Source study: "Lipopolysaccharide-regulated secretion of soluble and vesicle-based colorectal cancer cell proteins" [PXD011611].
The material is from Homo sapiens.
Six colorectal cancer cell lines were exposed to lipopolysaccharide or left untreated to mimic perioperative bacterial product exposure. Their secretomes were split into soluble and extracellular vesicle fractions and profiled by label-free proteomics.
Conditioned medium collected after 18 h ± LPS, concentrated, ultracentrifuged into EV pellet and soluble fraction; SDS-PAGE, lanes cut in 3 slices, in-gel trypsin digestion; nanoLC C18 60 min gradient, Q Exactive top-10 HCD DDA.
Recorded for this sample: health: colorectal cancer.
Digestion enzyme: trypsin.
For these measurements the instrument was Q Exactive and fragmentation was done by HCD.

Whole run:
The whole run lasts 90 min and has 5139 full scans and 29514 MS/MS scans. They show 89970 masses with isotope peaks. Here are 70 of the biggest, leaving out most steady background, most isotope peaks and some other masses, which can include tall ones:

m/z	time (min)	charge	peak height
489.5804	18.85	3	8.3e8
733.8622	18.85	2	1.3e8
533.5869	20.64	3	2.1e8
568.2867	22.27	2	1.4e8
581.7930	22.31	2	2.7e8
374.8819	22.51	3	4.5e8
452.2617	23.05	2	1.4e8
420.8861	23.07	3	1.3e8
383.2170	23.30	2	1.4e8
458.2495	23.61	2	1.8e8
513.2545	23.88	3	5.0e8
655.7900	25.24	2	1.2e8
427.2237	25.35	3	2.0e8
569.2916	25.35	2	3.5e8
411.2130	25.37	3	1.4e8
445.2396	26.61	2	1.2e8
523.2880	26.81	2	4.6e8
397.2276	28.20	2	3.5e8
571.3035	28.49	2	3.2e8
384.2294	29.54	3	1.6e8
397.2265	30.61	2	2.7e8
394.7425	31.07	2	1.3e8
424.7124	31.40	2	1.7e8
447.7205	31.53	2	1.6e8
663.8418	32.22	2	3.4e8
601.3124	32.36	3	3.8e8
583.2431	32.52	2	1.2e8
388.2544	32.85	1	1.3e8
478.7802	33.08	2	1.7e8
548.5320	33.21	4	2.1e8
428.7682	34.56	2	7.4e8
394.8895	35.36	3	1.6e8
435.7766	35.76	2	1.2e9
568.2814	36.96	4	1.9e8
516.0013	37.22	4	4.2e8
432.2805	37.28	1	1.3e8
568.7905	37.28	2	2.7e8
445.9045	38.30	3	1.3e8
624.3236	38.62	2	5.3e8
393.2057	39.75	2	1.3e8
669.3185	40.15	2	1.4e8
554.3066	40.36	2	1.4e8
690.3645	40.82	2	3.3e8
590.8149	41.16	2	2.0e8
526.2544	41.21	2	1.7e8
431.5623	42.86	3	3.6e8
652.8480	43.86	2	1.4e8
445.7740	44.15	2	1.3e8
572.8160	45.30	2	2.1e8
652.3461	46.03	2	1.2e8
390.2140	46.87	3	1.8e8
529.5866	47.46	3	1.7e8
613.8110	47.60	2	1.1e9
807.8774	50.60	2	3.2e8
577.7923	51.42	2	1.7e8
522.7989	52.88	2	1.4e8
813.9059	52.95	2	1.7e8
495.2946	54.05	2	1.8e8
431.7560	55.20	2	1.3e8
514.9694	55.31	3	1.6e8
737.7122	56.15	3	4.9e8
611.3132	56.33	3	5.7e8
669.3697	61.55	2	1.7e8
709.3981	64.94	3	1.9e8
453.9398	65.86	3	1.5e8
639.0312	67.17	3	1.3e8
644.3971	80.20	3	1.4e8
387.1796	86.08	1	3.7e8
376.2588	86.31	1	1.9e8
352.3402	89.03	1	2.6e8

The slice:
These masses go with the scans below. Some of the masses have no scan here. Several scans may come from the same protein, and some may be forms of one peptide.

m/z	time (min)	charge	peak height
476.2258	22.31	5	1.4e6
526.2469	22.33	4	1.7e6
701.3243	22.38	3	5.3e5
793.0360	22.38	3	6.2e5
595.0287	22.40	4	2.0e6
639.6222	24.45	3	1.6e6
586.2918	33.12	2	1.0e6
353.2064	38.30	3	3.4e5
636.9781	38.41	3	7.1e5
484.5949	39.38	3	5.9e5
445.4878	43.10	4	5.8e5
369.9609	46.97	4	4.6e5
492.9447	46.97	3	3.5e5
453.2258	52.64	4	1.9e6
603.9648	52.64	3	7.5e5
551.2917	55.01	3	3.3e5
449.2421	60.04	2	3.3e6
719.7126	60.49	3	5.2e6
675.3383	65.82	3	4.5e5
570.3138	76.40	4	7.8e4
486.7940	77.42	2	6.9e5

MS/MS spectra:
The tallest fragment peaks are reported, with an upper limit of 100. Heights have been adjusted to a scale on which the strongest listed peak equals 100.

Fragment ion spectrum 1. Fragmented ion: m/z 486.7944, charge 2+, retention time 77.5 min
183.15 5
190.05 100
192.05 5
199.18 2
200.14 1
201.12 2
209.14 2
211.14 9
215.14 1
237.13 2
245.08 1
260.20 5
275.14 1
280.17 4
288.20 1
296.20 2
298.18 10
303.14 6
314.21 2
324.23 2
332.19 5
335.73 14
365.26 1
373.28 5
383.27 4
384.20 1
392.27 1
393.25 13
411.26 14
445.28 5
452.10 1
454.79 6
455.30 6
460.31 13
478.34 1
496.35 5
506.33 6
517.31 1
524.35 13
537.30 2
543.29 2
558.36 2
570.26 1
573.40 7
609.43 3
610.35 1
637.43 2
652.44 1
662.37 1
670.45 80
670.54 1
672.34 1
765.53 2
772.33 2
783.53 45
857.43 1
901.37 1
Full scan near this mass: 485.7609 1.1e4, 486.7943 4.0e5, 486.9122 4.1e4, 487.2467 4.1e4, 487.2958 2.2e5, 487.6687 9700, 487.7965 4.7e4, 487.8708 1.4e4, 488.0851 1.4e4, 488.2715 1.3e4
Candidate: (+42.01)-M(+15.99)LPLSLLK
Reliability: firm, 99%
From: U6 snRNA-associated Sm-like protein LSm4 (LSM4, Q9Y4Z0)
Fragment ions:
* 260.20 = y2
* 373.28 = y3
* 460.31 = y4
* 670.45 = y6
* 335.73 = y6++
* 783.53 = y7
* 392.27 = y7++
* 190.05 = b1
* 303.14 = b2
* 652.44 = y6-H2O
* 765.53 = y7-H2O
* 383.27 = y7-H2O++
* 275.14 = a2
* 454.79 = p-CH4SO++
* 183.15 = int. LP-CO
* 201.12 = int. LS
* 211.14 = int. LP
* 280.17 = int. PLS-H2O
* 296.20 = int. LSL-H2O
* 298.18 = int. PLS
* 314.21 = int. LSL
* 324.23 = int. LPL
* 411.26 = int. LPLS
* 524.35 = int. PLSLL
* 455.30 = p-CH4SO++ isotope

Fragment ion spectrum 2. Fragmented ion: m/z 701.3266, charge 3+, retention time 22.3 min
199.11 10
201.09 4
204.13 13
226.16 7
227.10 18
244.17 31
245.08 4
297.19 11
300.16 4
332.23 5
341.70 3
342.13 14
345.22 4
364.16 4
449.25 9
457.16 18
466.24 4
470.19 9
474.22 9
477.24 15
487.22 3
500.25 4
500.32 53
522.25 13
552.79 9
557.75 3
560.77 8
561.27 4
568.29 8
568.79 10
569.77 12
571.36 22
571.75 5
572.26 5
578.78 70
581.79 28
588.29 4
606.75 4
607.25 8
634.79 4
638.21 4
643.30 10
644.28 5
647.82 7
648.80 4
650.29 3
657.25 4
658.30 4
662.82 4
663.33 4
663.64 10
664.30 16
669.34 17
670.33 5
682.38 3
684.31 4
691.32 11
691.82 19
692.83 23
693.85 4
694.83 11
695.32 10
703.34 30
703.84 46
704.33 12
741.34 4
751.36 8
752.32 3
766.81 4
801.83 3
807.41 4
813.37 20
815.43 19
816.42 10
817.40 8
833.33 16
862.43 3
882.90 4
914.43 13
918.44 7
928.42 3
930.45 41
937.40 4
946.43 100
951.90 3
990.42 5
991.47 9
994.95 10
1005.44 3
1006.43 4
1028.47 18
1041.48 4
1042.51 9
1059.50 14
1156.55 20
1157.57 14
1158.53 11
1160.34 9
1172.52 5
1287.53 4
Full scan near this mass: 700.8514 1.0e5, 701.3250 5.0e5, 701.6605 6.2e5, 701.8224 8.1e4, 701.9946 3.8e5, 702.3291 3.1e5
Candidate: LPEHPEGGEPEDDEAPAKGK
Reliability: firm, 99%
From: Cell growth-regulating nucleolar protein (LYAR, Q9NX58)
Fragment ions:
* 204.13 = y2
* 332.23 = y3
* 500.32 = y5
* 571.36 = y6
* 815.43 = y8
* 930.45 = y9
* 1059.50 = y10
* 1156.55 = y11
* 578.78 = y11++
* 643.30 = y12++
* 813.37 = y16++
* 994.95 = y19++
* 663.64 = y19+++
* 477.24 = b4
* 703.34 = b6
* 946.43 = b9
* 522.25 = b10++
* 1172.52 = b11
* 644.28 = b12++
* 801.83 = b15++
* 682.38 = y7-H2O
* 341.70 = y7-H2O++
* 1041.48 = y10-H2O
* 569.77 = y11-H2O++
* 634.79 = y12-NH3++
* 691.32 = y14-H2O++
* 928.42 = b9-H2O
* 449.25 = a4
* 695.32 = p-H2O+++
* 199.11 = int. PE-CO
* 201.09 = int. EA
* 227.10 = int. PE
* 245.08 = int. ED
* 297.19 = int. PAK
* 342.13 = int. PED
* 364.16 = int. PEH
* 457.16 = int. PEDD
* 470.19 = int. PEGGE

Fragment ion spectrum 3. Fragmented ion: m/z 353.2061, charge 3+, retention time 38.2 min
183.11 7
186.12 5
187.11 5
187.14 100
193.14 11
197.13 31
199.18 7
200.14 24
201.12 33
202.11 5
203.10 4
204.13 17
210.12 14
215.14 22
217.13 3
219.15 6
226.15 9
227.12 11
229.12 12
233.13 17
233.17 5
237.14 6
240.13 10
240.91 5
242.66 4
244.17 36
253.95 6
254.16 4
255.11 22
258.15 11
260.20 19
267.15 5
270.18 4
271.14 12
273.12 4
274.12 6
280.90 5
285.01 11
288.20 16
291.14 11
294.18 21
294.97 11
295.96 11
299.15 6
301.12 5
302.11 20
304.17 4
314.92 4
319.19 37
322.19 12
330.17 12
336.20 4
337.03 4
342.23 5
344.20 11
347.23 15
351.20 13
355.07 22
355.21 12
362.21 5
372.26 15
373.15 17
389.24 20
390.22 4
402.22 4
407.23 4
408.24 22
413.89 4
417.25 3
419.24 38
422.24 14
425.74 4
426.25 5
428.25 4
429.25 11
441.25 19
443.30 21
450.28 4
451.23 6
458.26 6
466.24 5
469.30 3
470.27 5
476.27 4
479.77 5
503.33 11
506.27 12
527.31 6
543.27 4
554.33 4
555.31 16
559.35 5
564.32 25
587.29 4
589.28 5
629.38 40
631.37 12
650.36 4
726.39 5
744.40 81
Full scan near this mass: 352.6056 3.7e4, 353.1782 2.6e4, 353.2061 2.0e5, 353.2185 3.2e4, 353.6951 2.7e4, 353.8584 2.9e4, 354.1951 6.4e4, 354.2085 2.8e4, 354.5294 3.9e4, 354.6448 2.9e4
Candidate: VTLDWAKPK
Reliability: firm, 99%
From: Nucleolin (NCL, P19338)
Fragment ions:
* 244.17 = y2
* 372.26 = y3
* 443.30 = y4
* 629.38 = y5
* 744.40 = y6
* 429.25 = y7++
* 479.77 = y8++
* 201.12 = b2
* 226.15 = y2-H2O
* 726.39 = y6-H2O
* 183.11 = b2-H2O
* 330.17 = int. TLD
* 373.15 = int. DWA

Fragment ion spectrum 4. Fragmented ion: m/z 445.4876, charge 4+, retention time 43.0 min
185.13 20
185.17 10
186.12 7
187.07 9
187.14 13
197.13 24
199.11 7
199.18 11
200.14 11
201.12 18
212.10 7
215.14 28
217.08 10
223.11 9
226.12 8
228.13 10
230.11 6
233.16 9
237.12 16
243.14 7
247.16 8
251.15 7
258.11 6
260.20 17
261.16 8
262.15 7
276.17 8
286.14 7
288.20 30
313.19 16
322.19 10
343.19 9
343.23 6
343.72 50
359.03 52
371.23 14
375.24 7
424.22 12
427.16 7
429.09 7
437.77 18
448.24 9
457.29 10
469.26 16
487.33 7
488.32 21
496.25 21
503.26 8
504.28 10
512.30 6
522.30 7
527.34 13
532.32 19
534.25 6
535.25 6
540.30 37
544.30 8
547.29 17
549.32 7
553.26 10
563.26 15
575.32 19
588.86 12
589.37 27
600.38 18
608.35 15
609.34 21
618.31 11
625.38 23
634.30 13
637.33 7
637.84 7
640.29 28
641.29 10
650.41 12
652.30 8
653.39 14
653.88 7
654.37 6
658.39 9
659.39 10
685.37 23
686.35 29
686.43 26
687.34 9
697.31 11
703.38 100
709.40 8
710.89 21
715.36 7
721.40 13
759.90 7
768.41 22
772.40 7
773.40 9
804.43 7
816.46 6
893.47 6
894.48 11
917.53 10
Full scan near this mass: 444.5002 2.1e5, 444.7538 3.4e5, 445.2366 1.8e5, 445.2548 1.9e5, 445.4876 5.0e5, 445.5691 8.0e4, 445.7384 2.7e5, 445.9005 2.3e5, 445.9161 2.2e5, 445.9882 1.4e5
Candidate: ATADDELSFKRGDILK
Reliability: good, 90%
From: Growth factor receptor-bound protein 2 (GRB2, P62993)
Fragment ions:
* 260.20 = y2
* 187.14 = y3++
* 532.32 = y9++
* 588.86 = y10++
* 710.89 = y12++
* 768.41 = y13++
* 226.12 = b3-H2O

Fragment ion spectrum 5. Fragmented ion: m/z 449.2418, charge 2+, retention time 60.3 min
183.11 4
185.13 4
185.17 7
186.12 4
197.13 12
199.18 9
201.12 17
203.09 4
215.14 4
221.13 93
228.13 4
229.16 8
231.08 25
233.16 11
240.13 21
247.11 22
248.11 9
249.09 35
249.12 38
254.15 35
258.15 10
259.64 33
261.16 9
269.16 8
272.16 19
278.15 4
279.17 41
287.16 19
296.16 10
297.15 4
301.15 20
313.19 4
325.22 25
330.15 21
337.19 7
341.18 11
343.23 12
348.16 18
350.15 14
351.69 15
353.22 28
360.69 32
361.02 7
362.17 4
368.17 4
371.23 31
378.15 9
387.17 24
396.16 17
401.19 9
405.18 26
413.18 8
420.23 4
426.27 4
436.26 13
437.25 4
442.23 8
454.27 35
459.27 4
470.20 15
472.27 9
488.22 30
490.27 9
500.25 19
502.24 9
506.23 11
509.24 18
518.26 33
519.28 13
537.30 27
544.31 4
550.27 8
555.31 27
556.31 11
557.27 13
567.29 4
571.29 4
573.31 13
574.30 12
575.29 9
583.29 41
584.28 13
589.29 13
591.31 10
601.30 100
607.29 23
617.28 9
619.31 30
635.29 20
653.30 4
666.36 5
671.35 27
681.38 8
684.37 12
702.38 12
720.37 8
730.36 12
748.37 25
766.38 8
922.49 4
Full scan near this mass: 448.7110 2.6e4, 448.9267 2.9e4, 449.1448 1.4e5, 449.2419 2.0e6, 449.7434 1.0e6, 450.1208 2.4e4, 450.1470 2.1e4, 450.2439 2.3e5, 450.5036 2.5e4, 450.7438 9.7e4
Candidate: IGTVM(+15.99)TFL
Reliability: firm, 99%
From: D-dopachrome decarboxylase (DDT, P30046)
Fragment ions:
* 279.17 = y2
* 272.16 = b3
* 371.23 = b4
* 518.26 = b5
* 619.31 = b6
* 766.38 = b7
* 261.16 = y2-H2O
* 509.24 = y4-H2O
* 254.15 = b3-H2O
* 353.22 = b4-H2O
* 454.27 = b5-CH4SO
* 500.25 = b5-H2O
* 555.31 = b6-CH4SO
* 601.30 = b6-H2O
* 702.38 = b7-CH4SO
* 748.37 = b7-H2O
* 343.23 = a4
* 490.27 = a5
* 591.31 = a6
* 240.13 = int. GTV-H2O
* 258.15 = int. GTV
* 330.15 = int. TVM(+15.99)-H2O
* 348.16 = int. TVM(+15.99)
* 378.15 = int. M(+15.99)TF-H2O
* 396.16 = int. M(+15.99)TF
* 405.18 = int. GTVM(+15.99)

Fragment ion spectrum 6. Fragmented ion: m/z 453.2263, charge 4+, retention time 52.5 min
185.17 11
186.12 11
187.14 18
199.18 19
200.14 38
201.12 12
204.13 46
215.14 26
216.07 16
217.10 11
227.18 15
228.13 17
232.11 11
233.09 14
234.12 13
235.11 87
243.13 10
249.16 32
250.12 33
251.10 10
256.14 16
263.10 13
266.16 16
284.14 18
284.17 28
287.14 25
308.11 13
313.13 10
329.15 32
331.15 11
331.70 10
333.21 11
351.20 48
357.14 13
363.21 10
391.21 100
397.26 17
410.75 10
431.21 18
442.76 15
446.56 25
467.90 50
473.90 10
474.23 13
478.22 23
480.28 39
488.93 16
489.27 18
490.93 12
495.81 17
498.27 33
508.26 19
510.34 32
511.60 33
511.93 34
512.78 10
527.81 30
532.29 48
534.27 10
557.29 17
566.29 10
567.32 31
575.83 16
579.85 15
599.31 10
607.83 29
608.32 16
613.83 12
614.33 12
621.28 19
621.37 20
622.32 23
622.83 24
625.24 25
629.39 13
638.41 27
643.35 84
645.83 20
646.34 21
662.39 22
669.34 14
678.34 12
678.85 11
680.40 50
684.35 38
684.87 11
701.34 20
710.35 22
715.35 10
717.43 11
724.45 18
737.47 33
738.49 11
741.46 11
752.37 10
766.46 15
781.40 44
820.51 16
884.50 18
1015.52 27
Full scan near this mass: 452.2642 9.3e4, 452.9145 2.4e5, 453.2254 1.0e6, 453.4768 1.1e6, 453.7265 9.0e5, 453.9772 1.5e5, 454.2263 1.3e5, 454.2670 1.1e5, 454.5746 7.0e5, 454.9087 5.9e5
Candidate: NYIEM(+15.99)KPHPWFFGK
Reliability: firm, 99%
From: Growth factor receptor-bound protein 2 (GRB2, P62993)
Fragment ions:
* 204.13 = y2
* 351.20 = y3
* 498.27 = y4
* 684.35 = y5
* 781.40 = y6
* 391.21 = y6++
* 1015.52 = y8
* 508.26 = y8++
* 645.83 = y10++
* 710.35 = y11++
* 473.90 = y11+++
* 511.60 = y12+++
* 186.12 = y2-H2O
* 613.83 = y10-CH4SO++
* 701.34 = y11-H2O++
* 250.12 = a2
* 363.21 = int. KPH
* 431.21 = int. PWF
* 474.23 = y11+++ isotope
* 511.93 = y12+++ isotope
* 614.33 = y10-CH4SO++ isotope

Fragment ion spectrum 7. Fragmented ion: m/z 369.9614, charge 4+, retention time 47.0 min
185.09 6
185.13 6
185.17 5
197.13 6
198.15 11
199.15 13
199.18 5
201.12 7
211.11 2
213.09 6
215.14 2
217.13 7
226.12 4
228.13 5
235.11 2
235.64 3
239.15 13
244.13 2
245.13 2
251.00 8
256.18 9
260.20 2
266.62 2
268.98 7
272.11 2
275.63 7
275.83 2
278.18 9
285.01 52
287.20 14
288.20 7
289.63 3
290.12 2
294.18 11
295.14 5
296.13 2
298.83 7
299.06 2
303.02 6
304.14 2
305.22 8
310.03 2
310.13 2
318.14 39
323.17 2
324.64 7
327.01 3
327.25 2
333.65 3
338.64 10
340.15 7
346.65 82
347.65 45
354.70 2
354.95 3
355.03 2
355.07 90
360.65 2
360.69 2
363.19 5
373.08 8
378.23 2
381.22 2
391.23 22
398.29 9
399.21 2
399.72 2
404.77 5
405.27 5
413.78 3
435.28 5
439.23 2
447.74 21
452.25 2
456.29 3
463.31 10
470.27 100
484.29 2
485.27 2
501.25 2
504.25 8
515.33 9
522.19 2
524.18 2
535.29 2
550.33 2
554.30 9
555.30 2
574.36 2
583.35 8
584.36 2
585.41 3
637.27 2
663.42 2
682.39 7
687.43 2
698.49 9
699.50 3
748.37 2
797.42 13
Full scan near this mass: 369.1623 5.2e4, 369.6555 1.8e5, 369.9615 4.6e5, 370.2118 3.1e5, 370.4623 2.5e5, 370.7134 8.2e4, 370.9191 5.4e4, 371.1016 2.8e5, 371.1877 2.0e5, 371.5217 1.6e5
Candidate: VRVDLPDKYPFK
Reliability: firm, 99%
From: Ubiquitin-conjugating enzyme E2 H (UBE2H, P62256)
Fragment ions:
* 294.18 = y2
* 391.23 = y3
* 554.30 = y4
* 682.39 = y5
* 228.13 = y5+++
* 797.42 = y6
* 447.74 = y7++
* 298.83 = y7+++
* 256.18 = b2
* 470.27 = b4
* 235.64 = b4++
* 583.35 = b5
* 239.15 = b2-NH3
* 535.29 = b9-NH3++
* 327.25 = a3
* 484.29 = int. RVDL
* 504.25 = int. PDKY
* 748.37 = int. PDKYPF

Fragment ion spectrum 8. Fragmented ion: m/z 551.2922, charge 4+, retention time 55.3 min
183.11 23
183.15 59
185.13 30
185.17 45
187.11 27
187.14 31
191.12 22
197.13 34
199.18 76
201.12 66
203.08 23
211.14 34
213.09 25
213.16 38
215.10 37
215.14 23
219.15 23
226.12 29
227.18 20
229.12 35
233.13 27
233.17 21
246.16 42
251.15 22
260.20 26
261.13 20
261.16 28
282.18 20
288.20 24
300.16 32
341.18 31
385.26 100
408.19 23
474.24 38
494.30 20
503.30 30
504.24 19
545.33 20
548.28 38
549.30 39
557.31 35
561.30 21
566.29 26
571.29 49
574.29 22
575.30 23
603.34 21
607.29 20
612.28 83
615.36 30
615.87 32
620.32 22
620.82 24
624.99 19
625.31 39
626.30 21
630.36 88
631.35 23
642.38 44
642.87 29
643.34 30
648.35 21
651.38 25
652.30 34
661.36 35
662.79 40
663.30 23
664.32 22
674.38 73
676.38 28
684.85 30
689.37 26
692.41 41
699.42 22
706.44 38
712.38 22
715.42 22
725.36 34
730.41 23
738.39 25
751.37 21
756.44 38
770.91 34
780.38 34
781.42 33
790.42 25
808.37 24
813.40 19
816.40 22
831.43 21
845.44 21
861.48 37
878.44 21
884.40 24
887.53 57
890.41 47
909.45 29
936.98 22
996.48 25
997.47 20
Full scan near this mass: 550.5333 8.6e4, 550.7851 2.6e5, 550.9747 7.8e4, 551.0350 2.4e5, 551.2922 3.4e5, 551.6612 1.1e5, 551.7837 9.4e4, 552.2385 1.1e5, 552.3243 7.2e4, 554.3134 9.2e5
Candidate: VDLPDKYPFKSPSIGFM(+15.99)NK via the M+3 peak
Reliability: fair, 75%
From: Ubiquitin-conjugating enzyme E2 H (UBE2H, P62256), if the peptide is right
Fragment ions:
* 261.16 = y2
* 408.19 = y3
* 612.28 = y5
* 725.36 = y6
* 909.45 = y8
* 996.48 = y9
* 684.85 = y12++
* 215.10 = b2
* 831.43 = b7
* 548.28 = y5-CH4SO
* 813.40 = b7-H2O
* 187.11 = a2

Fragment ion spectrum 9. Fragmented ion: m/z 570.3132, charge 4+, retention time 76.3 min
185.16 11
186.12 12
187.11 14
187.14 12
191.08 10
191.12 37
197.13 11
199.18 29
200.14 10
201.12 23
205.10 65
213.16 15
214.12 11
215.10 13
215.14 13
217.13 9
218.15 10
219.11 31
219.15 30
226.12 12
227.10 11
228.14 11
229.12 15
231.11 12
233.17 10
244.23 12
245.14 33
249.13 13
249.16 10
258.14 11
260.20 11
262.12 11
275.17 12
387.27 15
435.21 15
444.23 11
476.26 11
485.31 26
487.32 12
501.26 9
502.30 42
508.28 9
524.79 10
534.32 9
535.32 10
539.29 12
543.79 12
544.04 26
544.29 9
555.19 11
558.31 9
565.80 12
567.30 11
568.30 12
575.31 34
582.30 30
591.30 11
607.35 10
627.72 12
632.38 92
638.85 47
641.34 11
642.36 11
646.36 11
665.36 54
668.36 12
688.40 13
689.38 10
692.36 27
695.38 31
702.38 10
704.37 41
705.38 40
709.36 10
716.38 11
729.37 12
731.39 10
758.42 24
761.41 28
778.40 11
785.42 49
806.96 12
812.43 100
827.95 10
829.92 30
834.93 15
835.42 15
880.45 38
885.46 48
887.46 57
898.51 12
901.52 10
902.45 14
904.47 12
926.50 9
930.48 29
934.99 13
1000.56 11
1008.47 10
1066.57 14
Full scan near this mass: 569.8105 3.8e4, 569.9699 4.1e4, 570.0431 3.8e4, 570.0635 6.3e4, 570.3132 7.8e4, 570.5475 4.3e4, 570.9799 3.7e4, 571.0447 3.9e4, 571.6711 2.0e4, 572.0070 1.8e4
Candidate: YLRIPDEIIDM(+15.99)VKEEVVAK via the M+2 peak
Reliability: good, 85%
From: U6 snRNA-associated Sm-like protein LSm4 (LSM4, Q9Y4Z0)
Fragment ions:
* 218.15 = y2
* 901.52 = y8
* 524.79 = y9++
* 582.30 = y10++
* 638.85 = y11++
* 695.38 = y12++
* 217.13 = b3++
* 758.42 = b6
* 887.46 = b7
* 444.23 = b7++
* 1000.56 = b8
* 200.14 = y2-H2O
* 201.12 = y2-NH3
* 729.37 = b12-NH3++
* 249.16 = a2

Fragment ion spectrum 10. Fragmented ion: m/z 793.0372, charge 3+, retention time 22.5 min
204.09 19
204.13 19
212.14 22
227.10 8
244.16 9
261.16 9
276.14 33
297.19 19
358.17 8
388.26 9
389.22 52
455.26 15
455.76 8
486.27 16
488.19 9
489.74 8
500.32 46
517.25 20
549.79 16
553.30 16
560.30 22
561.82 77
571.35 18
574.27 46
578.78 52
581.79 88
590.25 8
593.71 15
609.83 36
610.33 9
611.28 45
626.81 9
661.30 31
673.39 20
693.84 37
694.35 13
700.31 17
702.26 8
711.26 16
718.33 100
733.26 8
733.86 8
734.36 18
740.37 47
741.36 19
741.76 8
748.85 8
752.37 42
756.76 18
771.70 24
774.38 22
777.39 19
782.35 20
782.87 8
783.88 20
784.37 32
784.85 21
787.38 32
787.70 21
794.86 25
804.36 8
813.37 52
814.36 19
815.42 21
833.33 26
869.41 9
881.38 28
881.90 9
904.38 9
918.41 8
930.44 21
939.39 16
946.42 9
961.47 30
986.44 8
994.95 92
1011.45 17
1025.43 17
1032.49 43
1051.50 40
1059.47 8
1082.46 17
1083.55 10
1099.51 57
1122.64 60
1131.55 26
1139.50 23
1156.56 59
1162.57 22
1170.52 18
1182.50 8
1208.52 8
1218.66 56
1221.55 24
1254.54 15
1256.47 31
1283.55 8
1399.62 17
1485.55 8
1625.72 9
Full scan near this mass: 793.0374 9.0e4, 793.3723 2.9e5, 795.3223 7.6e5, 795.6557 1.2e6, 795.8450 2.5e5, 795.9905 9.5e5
Relative to scan 2, the neutral mass is about 275.13 Da heavier. Recurring here: that scan's y6, y8, y9, y10, y11, y11++, y16++ and y19++. Moved by the same mass, divided by the ion's charge: scan 2's b4 to 752.37 (b6 here), b9 to 1221.55 (b11 here), b15++ to 939.39 (b17++ here).
Candidate: M(+15.99)KLPEHPEGGEPEDDEAPAKGK
Reliability: firm, 99%
From: Cell growth-regulating nucleolar protein (LYAR, Q9NX58)
Fragment ions:
* 204.13 = y2
* 500.32 = y5
* 571.35 = y6
* 815.42 = y8
* 930.44 = y9
* 1059.47 = y10
* 1156.56 = y11
* 578.78 = y11++
* 1399.62 = y14
* 1625.72 = y16
* 813.37 = y16++
* 881.90 = y17++
* 946.42 = y18++
* 994.95 = y19++
* 1051.50 = y20++
* 276.14 = b2
* 389.22 = b3
* 486.27 = b4
* 752.37 = b6
* 489.74 = b8++
* 1221.55 = b11
* 611.28 = b11++
* 939.39 = b17++
* 804.36 = y16-H2O++
* 986.44 = y19-NH3++
* 212.14 = b2-CH4SO
* 734.36 = b6-H2O
* 771.70 = p-CH4SO+++
* 787.38 = p-NH3+++
* 297.19 = int. PAK
* 590.25 = int. PEHPE

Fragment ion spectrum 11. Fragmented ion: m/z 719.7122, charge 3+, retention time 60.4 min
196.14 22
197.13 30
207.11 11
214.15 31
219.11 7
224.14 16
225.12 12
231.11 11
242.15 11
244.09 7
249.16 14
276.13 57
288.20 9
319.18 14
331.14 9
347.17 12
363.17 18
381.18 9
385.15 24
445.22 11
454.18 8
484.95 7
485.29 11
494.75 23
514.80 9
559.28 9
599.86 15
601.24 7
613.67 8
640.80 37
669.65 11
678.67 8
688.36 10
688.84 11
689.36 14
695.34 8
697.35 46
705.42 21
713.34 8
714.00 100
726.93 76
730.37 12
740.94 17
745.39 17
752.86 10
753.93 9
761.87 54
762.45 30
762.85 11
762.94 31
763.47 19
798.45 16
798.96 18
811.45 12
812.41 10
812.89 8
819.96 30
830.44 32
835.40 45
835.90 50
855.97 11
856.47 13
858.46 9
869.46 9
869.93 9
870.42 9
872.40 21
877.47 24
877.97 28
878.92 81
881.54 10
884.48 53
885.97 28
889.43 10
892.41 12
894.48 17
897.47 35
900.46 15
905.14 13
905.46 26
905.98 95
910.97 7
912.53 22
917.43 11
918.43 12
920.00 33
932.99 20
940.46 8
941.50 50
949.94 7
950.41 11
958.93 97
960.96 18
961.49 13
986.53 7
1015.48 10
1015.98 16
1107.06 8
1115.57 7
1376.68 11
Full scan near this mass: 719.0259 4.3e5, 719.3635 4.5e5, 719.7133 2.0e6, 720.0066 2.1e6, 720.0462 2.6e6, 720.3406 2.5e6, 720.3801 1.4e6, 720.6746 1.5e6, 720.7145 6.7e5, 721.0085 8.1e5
Candidate: no reliable match

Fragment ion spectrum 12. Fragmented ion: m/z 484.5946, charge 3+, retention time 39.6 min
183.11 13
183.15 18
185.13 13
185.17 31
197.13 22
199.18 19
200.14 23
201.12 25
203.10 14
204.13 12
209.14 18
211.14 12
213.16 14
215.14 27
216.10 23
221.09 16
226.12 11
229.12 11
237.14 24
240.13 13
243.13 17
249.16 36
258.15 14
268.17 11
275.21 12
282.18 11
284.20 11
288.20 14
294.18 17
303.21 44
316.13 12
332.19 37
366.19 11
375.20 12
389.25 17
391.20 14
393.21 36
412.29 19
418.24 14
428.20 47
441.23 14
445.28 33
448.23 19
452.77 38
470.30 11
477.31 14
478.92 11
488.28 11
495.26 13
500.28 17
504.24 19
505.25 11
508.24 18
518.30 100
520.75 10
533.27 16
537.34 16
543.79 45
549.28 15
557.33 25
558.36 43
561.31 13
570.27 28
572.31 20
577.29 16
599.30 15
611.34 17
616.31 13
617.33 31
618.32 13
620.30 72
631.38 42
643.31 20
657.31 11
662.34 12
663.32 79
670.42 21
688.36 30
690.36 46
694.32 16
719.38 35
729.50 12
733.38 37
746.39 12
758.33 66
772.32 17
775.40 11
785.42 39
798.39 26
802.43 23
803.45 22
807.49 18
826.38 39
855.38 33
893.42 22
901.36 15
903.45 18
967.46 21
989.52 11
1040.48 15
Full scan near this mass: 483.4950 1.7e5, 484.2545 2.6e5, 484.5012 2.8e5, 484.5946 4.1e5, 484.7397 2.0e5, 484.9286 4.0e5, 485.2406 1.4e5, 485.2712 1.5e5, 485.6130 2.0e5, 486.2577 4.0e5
Candidate: KAVLFC(+57.02)LSDDKR
Reliability: firm, 99%
From: Cofilin-2 (CFL2, Q9Y281)
Fragment ions:
* 303.21 = y2
* 418.24 = y3
* 533.27 = y4
* 620.30 = y5
* 733.38 = y6
* 893.42 = y7
* 1040.48 = y8
* 520.75 = y8++
* 577.29 = y9++
* 662.34 = y11++
* 200.14 = b2
* 412.29 = b4
* 183.11 = b2-NH3
* 282.18 = b3-NH3
* 478.92 = p-NH3+++

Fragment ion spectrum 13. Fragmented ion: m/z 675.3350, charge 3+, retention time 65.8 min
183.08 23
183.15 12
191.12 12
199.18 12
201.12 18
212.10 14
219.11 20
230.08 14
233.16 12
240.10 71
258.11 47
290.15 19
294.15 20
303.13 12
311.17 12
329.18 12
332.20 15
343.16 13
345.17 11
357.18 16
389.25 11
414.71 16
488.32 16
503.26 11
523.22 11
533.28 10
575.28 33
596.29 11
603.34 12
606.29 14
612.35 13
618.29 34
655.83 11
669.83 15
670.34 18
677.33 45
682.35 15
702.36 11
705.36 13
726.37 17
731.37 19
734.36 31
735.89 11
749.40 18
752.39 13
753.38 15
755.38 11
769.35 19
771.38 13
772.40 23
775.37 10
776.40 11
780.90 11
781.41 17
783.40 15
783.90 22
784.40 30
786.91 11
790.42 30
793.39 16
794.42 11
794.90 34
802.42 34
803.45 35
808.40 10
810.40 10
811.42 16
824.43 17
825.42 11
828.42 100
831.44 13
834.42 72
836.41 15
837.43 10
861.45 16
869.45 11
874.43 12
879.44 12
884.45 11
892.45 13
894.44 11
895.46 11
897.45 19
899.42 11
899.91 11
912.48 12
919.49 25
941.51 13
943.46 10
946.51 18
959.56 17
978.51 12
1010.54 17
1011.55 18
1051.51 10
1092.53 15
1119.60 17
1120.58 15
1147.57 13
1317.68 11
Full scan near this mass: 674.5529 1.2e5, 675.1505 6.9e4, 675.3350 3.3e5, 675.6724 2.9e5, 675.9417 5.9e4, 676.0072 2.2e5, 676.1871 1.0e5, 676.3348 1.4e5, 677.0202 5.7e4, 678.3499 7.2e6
Candidate: (+42.01)-ASGVTVNDEVIKVFNDM(+15.99)K
Reliability: good, 90%
From: Cofilin-2 (CFL2, Q9Y281)
Fragment ions:
* 294.15 = y2
* 523.22 = y4
* 769.35 = y6
* 897.45 = y7
* 1010.54 = y8
* 677.33 = y11++
* 734.36 = y12++
* 783.90 = y13++
* 834.42 = y14++
* 912.48 = y16++
* 258.11 = b3
* 357.18 = b4
* 606.29 = y5-CH4SO
* 705.36 = y6-CH4SO
* 879.44 = y7-H2O
* 702.36 = y12-CH4SO++
* 775.37 = y13-NH3++
* 802.42 = y14-CH4SO++
* 825.42 = y14-H2O++
* 183.08 = b2-H2O
* 240.10 = b3-H2O
* 329.18 = a4
* 488.32 = int. IKVF
* 784.40 = y13++ isotope
* 1011.55 = y8 isotope

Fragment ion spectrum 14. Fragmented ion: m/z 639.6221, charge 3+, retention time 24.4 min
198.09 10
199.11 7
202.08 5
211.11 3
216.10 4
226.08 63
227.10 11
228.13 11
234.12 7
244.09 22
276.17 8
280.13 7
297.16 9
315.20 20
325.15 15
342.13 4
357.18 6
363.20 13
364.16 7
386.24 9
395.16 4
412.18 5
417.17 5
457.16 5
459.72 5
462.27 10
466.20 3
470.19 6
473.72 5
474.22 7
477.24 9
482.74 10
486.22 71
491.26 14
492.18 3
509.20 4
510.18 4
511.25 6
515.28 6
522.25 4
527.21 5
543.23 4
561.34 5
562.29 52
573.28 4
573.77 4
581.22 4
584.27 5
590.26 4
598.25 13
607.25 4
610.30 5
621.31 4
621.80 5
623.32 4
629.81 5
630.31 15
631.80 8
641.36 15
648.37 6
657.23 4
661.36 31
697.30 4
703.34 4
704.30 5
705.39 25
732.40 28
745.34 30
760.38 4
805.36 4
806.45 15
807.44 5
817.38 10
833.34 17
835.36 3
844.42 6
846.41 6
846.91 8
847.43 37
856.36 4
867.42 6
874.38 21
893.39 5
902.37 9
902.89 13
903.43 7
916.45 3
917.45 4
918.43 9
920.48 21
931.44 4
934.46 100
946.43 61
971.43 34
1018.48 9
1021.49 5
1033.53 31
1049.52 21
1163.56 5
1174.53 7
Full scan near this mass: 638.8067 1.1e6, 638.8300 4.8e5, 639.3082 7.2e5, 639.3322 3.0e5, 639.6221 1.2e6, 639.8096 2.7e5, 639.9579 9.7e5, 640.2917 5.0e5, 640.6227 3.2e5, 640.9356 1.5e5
Compared with scan 2, the neutral mass is about 185.11 Da lighter. Recurring here: scan 2's b4, b6, b9 and b10++. Shifted by that mass: that scan's y5 to 315.20 (y3 here), y6 to 386.24 (y4 here), y8 to 630.31 (y6 here), y9 to 745.34 (y7 here), y10 to 874.38 (y8 here).
Candidate: LPEHPEGGEPEDDEAPAK
Reliability: firm, 99%
From: Cell growth-regulating nucleolar protein (LYAR, Q9NX58)
Fragment ions:
* 315.20 = y3
* 386.24 = y4
* 515.28 = y5
* 630.31 = y6
* 745.34 = y7
* 874.38 = y8
* 971.43 = y9
* 486.22 = y9++
* 477.24 = b4
* 703.34 = b6
* 817.38 = b8
* 946.43 = b9
* 473.72 = b9++
* 522.25 = b10++
* 364.16 = y7-H2O++
* 856.36 = y8-H2O
* 893.39 = y17-H2O++
* 918.43 = a9
* 226.08 = int. EGG-H2O
* 244.09 = int. EGG
* 342.13 = int. PED
* 457.16 = int. PEDD
* 470.19 = int. PEGGE
* 590.26 = int. PEHPE
Likely interfering peptide: INENTGSVSVTR [z=2] - b2 228.13, y2 276.17, b3 357.18, y4 462.27, y5 561.34, y6 648.37, y7 705.39, y9 920.48, y10 1049.52, y11 1163.56

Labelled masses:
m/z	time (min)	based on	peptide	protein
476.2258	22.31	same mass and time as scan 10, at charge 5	M(+15.99)KLPEHPEGGEPEDDEAPAKGK	LYAR
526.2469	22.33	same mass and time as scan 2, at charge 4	LPEHPEGGEPEDDEAPAKGK	LYAR
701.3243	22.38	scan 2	LPEHPEGGEPEDDEAPAKGK	LYAR
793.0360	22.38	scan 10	M(+15.99)KLPEHPEGGEPEDDEAPAKGK	LYAR
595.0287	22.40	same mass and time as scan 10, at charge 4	M(+15.99)KLPEHPEGGEPEDDEAPAKGK	LYAR
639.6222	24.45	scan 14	LPEHPEGGEPEDDEAPAK	LYAR
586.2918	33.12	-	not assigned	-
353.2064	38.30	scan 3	VTLDWAKPK	NCL
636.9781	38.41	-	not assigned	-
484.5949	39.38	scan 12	KAVLFC(+57.02)LSDDKR	CFL2
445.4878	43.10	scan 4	ATADDELSFKRGDILK	GRB2
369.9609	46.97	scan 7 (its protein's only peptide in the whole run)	VRVDLPDKYPFK	UBE2H (rests on one peptide)
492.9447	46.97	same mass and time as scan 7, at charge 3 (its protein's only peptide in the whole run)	VRVDLPDKYPFK	UBE2H (rests on one peptide)
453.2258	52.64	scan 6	NYIEM(+15.99)KPHPWFFGK	GRB2
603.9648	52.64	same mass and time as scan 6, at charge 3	NYIEM(+15.99)KPHPWFFGK	GRB2
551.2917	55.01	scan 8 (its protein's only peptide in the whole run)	VDLPDKYPFKSPSIGFM(+15.99)NK via the M+3 peak (uncertain)	UBE2H, if the peptide is right (rests on one peptide)
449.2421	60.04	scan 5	IGTVM(+15.99)TFL	DDT
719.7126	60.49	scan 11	not assigned	-
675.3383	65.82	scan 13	(+42.01)-ASGVTVNDEVIKVFNDM(+15.99)K	CFL2
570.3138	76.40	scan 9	YLRIPDEIIDM(+15.99)VKEEVVAK via the M+2 peak	LSM4
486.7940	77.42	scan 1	(+42.01)-M(+15.99)LPLSLLK	LSM4

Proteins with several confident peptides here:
- Scans 1 and 9: 2 peptides of U6 snRNA-associated Sm-like protein LSm4 (LSM4, Q9Y4Z0). These scans cover residues 1-8 and 68-86 of its 139 residues.
- Scans 2, 10 and 14: 3 peptides of Cell growth-regulating nucleolar protein (LYAR, Q9NX58). These scans cover residues 287-308 of its 379 residues.
- Scans 4 and 6: 2 peptides of Growth factor receptor-bound protein 2 (GRB2, P62993). These scans cover residues 11-26 and 51-64 of its 217 residues.
- Scans 12 and 13: 2 peptides of Cofilin-2 (CFL2, Q9Y281). These scans cover residues 2-19 and 34-45 of its 166 residues.